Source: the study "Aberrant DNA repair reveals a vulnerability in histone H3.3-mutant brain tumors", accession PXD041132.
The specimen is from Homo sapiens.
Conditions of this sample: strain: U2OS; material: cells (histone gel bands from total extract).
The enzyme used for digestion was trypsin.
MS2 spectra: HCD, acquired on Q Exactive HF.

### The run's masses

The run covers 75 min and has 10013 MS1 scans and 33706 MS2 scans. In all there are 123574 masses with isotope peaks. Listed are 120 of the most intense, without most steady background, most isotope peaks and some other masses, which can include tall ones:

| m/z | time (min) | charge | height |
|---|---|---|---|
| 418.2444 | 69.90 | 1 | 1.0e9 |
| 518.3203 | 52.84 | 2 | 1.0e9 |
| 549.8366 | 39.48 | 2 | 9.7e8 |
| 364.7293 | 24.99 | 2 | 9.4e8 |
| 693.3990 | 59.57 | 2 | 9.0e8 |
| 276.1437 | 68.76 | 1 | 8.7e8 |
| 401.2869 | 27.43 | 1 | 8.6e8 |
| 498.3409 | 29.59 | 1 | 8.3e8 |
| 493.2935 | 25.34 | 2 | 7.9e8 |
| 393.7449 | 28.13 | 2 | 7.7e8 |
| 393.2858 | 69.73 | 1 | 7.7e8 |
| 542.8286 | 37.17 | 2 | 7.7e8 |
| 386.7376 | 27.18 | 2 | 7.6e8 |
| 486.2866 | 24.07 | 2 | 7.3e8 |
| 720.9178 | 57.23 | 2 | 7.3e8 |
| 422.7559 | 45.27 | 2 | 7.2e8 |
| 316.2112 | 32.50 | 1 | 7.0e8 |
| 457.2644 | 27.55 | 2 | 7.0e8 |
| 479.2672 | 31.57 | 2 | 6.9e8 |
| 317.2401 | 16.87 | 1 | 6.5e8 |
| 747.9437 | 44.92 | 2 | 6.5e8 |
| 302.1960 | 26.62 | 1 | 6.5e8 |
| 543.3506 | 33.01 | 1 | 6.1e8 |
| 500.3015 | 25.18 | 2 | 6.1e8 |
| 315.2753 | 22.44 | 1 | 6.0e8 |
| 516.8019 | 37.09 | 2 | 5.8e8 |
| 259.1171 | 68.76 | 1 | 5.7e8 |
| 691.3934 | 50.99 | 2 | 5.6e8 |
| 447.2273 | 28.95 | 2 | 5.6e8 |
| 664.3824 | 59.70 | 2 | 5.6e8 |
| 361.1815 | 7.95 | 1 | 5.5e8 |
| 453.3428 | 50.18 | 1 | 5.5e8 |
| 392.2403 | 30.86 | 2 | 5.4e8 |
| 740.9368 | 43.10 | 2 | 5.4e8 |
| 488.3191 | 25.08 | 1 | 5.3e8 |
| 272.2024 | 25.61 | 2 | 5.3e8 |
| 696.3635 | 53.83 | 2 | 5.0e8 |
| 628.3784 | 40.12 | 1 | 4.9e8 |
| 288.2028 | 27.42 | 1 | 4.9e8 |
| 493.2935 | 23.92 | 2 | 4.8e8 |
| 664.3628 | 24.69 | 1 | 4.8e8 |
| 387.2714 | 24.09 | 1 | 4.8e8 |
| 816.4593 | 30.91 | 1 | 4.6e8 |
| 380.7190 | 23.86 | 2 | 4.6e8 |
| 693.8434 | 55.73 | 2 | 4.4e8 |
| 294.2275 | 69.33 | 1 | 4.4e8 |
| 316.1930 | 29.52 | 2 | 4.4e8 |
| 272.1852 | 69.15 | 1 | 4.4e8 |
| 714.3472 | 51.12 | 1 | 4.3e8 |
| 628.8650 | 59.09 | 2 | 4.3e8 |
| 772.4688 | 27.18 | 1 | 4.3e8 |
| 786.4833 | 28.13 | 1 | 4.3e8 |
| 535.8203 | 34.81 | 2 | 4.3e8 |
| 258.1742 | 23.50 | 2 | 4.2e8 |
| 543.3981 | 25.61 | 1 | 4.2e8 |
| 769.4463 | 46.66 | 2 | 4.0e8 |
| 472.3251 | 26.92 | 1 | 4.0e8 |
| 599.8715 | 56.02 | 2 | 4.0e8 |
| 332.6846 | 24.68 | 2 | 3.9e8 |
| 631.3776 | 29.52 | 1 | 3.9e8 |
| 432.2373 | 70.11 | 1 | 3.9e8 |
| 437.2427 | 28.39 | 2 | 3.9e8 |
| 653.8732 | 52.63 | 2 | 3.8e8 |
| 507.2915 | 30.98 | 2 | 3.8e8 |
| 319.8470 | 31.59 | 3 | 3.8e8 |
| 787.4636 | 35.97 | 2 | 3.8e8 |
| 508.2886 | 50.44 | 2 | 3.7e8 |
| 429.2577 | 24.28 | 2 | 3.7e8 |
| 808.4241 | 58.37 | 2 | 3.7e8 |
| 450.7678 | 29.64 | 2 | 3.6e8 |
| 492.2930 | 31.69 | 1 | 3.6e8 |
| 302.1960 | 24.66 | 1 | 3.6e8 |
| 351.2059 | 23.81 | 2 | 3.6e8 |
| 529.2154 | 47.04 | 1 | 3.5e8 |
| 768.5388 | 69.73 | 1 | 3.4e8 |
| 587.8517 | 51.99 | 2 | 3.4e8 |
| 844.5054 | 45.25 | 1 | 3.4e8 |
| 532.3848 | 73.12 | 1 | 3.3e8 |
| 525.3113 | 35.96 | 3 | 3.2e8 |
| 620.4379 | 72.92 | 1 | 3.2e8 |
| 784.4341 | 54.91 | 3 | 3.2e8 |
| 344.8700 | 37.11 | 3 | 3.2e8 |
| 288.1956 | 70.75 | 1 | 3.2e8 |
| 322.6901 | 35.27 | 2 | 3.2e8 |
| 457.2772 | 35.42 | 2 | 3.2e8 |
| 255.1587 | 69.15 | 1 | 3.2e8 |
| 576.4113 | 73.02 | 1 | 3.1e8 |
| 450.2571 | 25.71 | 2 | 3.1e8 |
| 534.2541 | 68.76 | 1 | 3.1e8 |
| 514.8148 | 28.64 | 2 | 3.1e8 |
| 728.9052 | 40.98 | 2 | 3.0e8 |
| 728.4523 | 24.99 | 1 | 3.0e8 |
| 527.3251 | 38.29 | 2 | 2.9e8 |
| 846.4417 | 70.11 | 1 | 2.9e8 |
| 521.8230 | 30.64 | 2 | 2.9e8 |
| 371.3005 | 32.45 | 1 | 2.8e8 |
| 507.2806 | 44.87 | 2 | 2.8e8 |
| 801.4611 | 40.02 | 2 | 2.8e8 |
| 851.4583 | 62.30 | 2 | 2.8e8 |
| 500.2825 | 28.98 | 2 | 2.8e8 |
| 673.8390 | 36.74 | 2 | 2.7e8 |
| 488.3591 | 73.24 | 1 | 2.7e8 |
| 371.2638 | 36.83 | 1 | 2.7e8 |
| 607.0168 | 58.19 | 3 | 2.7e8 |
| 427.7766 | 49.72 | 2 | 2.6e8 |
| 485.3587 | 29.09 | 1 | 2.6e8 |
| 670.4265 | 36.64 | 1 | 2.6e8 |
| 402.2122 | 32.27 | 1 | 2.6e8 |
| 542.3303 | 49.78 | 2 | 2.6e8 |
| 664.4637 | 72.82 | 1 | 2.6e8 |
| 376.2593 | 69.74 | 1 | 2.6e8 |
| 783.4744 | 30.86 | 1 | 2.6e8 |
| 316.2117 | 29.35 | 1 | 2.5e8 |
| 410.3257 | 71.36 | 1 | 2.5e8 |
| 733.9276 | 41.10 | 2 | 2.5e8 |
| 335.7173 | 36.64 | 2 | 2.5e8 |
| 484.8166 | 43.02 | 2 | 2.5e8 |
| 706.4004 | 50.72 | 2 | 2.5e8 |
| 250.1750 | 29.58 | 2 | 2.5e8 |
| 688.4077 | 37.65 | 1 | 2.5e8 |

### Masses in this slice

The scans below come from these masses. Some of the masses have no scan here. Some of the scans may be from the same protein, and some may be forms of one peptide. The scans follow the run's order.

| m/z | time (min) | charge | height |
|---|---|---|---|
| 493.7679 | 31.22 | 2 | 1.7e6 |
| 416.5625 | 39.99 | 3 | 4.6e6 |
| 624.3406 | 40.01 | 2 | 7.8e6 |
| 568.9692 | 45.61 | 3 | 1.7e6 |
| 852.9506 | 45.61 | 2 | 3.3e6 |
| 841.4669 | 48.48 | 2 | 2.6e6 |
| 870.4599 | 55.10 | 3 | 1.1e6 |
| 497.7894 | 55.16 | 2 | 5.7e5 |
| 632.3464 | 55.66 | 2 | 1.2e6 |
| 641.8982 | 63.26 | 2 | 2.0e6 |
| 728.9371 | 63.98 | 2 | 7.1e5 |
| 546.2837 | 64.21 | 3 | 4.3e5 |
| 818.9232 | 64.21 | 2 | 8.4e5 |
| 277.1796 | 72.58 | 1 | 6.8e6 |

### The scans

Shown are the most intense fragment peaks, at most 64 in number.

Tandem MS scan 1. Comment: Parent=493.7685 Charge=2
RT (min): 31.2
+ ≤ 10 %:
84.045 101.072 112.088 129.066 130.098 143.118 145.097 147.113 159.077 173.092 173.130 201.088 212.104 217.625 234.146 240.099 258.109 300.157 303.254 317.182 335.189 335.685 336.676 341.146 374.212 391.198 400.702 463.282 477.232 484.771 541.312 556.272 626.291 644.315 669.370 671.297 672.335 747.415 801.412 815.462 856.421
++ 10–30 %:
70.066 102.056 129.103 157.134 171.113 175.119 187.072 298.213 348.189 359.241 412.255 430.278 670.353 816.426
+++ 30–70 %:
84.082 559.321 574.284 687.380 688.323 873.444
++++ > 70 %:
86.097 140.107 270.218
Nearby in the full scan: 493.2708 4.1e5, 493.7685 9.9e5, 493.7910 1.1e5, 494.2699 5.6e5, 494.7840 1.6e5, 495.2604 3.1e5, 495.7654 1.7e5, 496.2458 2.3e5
Peptide matches:
- LGEQEAK(+56.03)R [90%]
Assignments:
imm L/I 86.097
y7 873.444
y4 559.321
y5 687.380
y3 430.278
y1 175.119
b2 171.113
imm E 102.056
y5-NH3 670.353
y6 816.426
y2 359.241
y5-H2O++ 335.189
a2 143.118
b3 300.157
imm Q 101.072
imm E-H2O 84.045
y7-NH3 856.421
y5-H2O 669.370
imm R-NH3 112.088
y4-H2O 541.312

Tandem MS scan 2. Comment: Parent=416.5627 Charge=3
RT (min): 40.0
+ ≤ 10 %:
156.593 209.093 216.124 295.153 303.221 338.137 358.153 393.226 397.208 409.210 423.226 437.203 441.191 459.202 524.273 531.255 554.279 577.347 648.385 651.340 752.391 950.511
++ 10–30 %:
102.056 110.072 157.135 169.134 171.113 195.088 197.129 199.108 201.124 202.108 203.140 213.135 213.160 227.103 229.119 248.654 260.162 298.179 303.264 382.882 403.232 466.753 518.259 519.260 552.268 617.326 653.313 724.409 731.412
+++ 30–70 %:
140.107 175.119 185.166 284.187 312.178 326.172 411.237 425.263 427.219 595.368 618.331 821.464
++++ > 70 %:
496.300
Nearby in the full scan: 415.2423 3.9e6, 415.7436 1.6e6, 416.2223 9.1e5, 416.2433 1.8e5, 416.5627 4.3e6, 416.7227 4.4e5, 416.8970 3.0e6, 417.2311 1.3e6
Peptide matches:
- TPVEPEVAIHR [99%]
Assignments:
y4 496.300
y3 425.263
y1 175.119
y2 312.178
y7++ 411.237
y5 595.368
b4 427.219
y7 821.464
internal-PVE 326.172
internal-PV-CO 169.134
b6 653.313
a2 171.113
b2 199.108
imm E 102.056
internal-EP 227.103
y10+++ 382.882
internal-PVEPE 552.268
y8-H2O++ 466.753
y4++ 248.654
internal-VE-CO 201.124
internal-PV 197.129
b3 298.179
y6 724.409
y3++ 213.135
internal-VE 229.119
imm H 110.072
b5 524.273
internal-PVEPEV 651.340
b4-H2O 409.210
y2++ 156.593
y8 950.511
y2-NH3 295.153
internal-PVEP 423.226
b7 752.391
internal-EP-H2O 209.093
internal-PEVA 397.208

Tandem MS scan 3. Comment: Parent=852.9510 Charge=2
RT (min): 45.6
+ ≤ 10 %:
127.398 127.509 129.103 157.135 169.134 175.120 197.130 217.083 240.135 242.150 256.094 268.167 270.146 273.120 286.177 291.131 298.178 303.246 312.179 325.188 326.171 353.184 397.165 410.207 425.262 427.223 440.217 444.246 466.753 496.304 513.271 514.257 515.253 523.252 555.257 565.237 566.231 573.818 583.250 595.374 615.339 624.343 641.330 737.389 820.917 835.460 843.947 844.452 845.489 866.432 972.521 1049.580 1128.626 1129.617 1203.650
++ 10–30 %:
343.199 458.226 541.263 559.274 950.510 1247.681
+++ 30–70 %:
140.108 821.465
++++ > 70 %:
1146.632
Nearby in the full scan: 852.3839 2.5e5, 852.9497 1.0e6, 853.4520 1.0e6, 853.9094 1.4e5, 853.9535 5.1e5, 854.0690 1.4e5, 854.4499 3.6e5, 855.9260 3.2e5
Compared with scan 2, the neutral mass is about 457.22 Da heavier. The peaks in common include scan 2's y1, y2, y3, y4, y5, y7 and y8.
Peptide matches:
- DTGK(+56.03)TPVEPEVAIHR [90%]
Assignments:
y10 1146.632
y7 821.465
y11 1247.681
y8 950.510
internal-TGK(+56.03) 343.199
b5 559.274
b4 458.226
b5-H2O 541.263
y1 175.120
internal-GK(+56.03) 242.150
y10++ 573.818
b4-H2O 440.217
internal-PVE 326.171
y2 312.179
y4 496.304
p-H2O++ iso1 844.452
internal-TGK(+56.03)-H2O 325.188
y9 1049.580
internal-K(+56.03)T 286.177
y5 595.374
p-H2O++ 843.947
internal-PV-CO 169.134
b2 217.083
y11++ 624.343
y3 425.262
internal-PV 197.130
internal-TPVE 427.223
internal-TGK(+56.03)T 444.246
b8-H2O 866.432
b7-H2O 737.389
y11-H2O++ 615.339
y10-H2O 1128.626
internal-TPV 298.178
b3-H2O 256.094
internal-K(+56.03)T-H2O 268.167
y8-H2O++ 466.753

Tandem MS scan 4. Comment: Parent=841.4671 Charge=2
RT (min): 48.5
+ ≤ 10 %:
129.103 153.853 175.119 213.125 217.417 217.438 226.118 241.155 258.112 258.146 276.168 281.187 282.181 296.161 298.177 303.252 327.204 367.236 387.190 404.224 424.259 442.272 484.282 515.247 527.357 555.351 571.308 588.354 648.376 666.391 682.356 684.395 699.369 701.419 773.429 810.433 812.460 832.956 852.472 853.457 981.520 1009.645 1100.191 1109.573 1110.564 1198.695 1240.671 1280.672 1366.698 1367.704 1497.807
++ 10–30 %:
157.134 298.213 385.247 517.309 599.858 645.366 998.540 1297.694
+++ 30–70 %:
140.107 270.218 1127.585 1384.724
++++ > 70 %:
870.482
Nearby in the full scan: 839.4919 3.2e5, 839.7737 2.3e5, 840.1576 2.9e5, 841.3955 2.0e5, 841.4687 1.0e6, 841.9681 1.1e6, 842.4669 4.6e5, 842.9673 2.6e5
Peptide matches:
- K(+56.03)LSGLEQPQGALQTR [85%]
Assignments:
y8 870.482
a2 270.218
y13 1384.724
y10 1127.585
y9 998.540
b2 298.213
b3 385.247
y12 1297.694
y6 645.366
a1 157.134
y4 517.309
b4 442.272
y3 404.224
y1 175.119
y11 1240.671
y9-NH3 981.520
b6 684.395
y2 276.168
y10-NH3 1110.564
b5 555.351
a5 527.357
y13-NH3 1367.704
y7 773.429
b7 812.460
y8-NH3 853.457
internal-LSG 258.146
internal-SGLE 387.190
y14 1497.807
b2-NH3 281.187
p-NH3++ 832.956
y10-H2O 1109.573
y5 588.354
y12-NH3 1280.672
b3-H2O 367.236
internal-QP 226.118
b4-H2O 424.259
y8-H2O 852.472

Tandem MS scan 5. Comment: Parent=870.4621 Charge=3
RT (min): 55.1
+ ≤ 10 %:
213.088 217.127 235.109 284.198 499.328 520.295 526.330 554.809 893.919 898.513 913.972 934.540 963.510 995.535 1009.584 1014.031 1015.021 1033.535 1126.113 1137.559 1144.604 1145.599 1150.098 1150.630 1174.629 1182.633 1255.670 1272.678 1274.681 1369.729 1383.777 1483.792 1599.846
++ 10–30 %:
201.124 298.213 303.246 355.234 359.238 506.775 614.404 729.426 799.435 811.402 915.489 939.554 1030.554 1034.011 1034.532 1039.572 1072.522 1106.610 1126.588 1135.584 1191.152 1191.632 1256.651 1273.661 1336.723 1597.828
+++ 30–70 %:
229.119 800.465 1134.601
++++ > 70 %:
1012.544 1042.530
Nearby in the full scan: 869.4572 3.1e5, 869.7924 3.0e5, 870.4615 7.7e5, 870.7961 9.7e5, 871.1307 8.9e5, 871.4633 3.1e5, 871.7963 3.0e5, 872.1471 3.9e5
Peptide matches:
- VELK(+56.03)GTVRPANDFNPDADAK(+56.03)ALR [90%]
Assignments:
y9 1012.544
y19++ 1042.530
b2 229.119
y7 800.465
y20++ 1134.601
y5 614.404
y9++ 506.775
b14++ 799.435
y10 1126.588
y8 915.489
a2 201.124
y21++ 1191.152
b14 1597.828
y3 359.238
y11 1273.661
b12 1336.723
y11-NH3 1256.651
b8 939.554
internal-LK(+56.03) 298.213
y6 729.426
b19++ 1034.011
internal-LK(+56.03)G 355.234
y16++ 913.972
internal-PD 213.088
y21-NH3++ 1182.633
y18++ 1014.031
b4 526.330
y9-NH3 995.535
y17++ 963.510
y22++ 1255.670
b13 1483.792
y19-H2O++ 1033.535

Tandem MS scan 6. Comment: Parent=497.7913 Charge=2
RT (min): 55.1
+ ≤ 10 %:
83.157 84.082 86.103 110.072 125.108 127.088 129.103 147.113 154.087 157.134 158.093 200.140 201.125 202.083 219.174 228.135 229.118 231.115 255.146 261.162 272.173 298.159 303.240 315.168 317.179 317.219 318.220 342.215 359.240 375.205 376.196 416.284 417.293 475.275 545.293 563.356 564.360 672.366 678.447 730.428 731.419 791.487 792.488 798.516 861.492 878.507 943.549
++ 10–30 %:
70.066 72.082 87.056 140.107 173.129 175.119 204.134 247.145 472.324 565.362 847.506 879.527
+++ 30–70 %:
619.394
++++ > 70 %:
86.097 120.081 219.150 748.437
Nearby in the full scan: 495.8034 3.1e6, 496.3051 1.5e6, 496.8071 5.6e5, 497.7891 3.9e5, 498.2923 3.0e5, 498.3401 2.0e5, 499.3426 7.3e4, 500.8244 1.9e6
Peptide matches:
- FVEFLK(+56.03)R [90%]
Assignments:
imm L/I 86.097
imm F 120.081
y5 748.437
a2 219.150
y4 619.394
imm V 72.082
b2 247.145
y1 175.119
y3 472.324
y6 847.506
y2 359.240
y5-H2O 730.428
internal-VE-CO 201.125
y2-NH3 342.215
internal-VE 229.118
y1-NH3 158.093
internal-FL 261.162

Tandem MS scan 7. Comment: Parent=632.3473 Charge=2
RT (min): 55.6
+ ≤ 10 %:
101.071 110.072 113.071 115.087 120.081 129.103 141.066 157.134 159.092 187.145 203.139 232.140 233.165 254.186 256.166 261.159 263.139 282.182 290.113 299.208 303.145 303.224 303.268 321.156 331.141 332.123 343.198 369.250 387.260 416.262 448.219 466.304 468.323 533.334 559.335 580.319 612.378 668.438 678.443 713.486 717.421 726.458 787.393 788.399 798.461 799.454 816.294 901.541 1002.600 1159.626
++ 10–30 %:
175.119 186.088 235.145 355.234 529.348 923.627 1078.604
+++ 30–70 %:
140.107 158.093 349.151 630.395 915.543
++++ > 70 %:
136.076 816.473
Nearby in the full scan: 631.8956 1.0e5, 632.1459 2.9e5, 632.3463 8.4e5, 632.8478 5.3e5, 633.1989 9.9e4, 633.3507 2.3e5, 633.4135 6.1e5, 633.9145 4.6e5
Peptide matches:
- NAYVWTLK(+56.03)GR [90%]
Assignments:
y6 816.473
imm Y 136.076
b3 349.151
y7 915.543
y5 630.395
a2 158.093
b2 186.088
y8 1078.604
y1 175.119
internal-LK(+56.03)G 355.234
y4 529.348
internal-YV-CO 235.145
y3 416.262
y2 232.140
imm W 159.092
b3-NH3 332.123
b4 448.219
y5-H2O 612.378
b3-H2O 331.141
a3 321.156
internal-YV 263.139
y6-NH3 799.454
y6-H2O 798.461

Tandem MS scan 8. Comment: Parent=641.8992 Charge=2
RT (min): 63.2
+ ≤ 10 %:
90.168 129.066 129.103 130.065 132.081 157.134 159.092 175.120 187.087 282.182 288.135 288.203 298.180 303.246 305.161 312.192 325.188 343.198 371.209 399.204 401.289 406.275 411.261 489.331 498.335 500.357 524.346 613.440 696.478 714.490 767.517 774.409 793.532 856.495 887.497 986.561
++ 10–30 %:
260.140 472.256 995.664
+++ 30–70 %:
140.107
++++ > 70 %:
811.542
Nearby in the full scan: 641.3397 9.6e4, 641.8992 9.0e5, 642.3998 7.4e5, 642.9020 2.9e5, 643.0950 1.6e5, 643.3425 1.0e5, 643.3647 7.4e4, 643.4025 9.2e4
Peptide matches:
- TWK(+56.03)PTLVILR [90%]
Assignments:
y7 811.542
y8 995.664
a2 260.140
b3 472.256
b2 288.135
y8++ 498.335
y1 175.120
y6 714.490
internal-PTLV 411.261
imm W 159.092
y7-H2O 793.532
y3 401.289
y4 500.357
internal-PTLVI 524.346
y5 613.440
y7++ 406.275
internal-K(+56.03)P 282.182
y8-H2O++ 489.331
internal-WK(+56.03) 371.209
y2 288.203
internal-PTL 312.192
y6-H2O 696.478

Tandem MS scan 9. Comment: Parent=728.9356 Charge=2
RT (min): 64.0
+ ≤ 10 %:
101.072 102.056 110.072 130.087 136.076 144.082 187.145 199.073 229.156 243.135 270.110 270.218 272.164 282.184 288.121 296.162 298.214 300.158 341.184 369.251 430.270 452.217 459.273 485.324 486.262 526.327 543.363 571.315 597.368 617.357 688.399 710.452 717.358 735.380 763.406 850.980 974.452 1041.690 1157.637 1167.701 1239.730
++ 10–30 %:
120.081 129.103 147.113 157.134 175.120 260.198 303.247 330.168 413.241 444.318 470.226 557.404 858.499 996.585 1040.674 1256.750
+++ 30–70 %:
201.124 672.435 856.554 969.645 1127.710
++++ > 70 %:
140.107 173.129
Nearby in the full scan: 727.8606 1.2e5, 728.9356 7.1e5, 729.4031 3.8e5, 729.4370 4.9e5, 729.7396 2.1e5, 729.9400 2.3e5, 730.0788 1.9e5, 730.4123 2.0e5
Peptide matches:
- SLESALK(+56.03)DLK(+56.03)IK [90%]
Assignments:
a2 173.129
b2 201.124
y6 856.554
y5 672.435
y7 969.645
y9 1127.710
y3 444.318
y10 1256.750
y8 1040.674
y1 147.113
y1-H2O 129.103
y4 557.404
internal-LK(+56.03)D 413.241
b3 330.168
b5-H2O 470.226
y2 260.198
imm E 102.056
internal-K(+56.03)DLK(+56.03) 597.368
internal-LK(+56.03) 298.214
y1-NH3 130.087
y7++ 485.324
internal-LE 243.135
internal-K(+56.03)D 300.158
internal-LK(+56.03)-CO 270.218
internal-ESA-H2O 270.110
internal-ALK(+56.03) 369.251
internal-LK(+56.03)DL 526.327
internal-ESA 288.121
internal-SAL 272.164
y10-NH3 1239.730

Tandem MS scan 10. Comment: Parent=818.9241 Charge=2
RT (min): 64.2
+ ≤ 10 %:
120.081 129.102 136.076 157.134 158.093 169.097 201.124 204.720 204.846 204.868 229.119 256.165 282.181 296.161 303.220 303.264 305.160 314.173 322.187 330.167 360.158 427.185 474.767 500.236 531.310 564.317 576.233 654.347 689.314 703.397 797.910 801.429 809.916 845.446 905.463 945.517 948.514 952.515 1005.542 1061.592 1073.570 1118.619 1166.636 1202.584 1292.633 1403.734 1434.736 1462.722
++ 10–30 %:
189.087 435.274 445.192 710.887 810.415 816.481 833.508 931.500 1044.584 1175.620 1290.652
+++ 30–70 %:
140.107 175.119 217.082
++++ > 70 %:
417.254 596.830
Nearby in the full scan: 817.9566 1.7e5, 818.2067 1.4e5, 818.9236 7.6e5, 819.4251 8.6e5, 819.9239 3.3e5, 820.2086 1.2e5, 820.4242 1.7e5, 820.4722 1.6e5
Peptide matches:
- SELDMLDIREIFR [99%]
Assignments:
y6++ 417.254
y9++ 596.830
y1 175.119
b2 217.082
y11++ 710.887
y7-NH3 931.500
y6 833.508
y8-NH3 1044.584
b4 445.192
a2 189.087
y9-NH3 1175.620
p-NH3++ 810.415
y3 435.274
y6-NH3 816.481
y10-NH3 1290.652
imm F 120.081
b12 1462.722
y5-NH3 703.397
p-H2O++ 809.916
y4 564.317
b10 1202.584
y2 322.187
y10++ 654.347
a12 1434.736
y11-NH3 1403.734
y8++ 531.310
b3 330.167
internal-LDM 360.158
y7++ 474.767
b5 576.233
internal-LD-CO 201.124
y1-NH3 158.093
internal-LD 229.119
y2-NH3 305.160
b4-H2O 427.185
y7 948.514
b6 689.314

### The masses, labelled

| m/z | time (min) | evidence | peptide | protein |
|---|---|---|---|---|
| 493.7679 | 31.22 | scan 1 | LGEQEAK(+56.03)R | KPNA1 |
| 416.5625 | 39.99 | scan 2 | TPVEPEVAIHR | RPS20 |
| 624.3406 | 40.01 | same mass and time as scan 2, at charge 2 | TPVEPEVAIHR | RPS20 |
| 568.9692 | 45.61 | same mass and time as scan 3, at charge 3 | DTGK(+56.03)TPVEPEVAIHR | RPS20 |
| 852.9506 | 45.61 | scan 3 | DTGK(+56.03)TPVEPEVAIHR | RPS20 |
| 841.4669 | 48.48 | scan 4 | K(+56.03)LSGLEQPQGALQTR | WDR74 |
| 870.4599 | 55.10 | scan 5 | VELK(+56.03)GTVRPANDFNPDADAK(+56.03)ALR | ANXA6 |
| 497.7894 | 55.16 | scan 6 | FVEFLK(+56.03)R | KPNA1 (or a close relative) |
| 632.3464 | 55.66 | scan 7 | NAYVWTLK(+56.03)GR | ARPC1B |
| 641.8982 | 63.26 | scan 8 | TWK(+56.03)PTLVILR | ARPC1B |
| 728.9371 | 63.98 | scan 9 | SLESALK(+56.03)DLK(+56.03)IK | ARPC1B |
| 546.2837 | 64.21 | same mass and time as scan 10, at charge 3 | SELDMLDIREIFR | ANXA6 |
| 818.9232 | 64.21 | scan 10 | SELDMLDIREIFR | ANXA6 |
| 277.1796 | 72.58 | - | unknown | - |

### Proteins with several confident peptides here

- Scans 1 and 6: 2 peptides of Importin subunit alpha-5 (KPNA1, P52294). These scans cover residues 131-137 and 453-460 of its 538 residues. 1 of the peptides could also come from a close relative.
- Scans 2 and 3: 2 peptides of Small ribosomal subunit protein uS10 (RPS20, P60866). These scans cover residues 5-19 of its 119 residues.
- Scans 5 and 10: 2 peptides of Annexin A6 (ANXA6, P08133). These scans cover residues 282-294 and 351-373 of its 673 residues.
- Scans 7, 8 and 9: 3 peptides of Actin-related protein 2/3 complex subunit 1B (ARPC1B, O15143). These scans cover residues 75-94 and 361-372 of its 372 residues.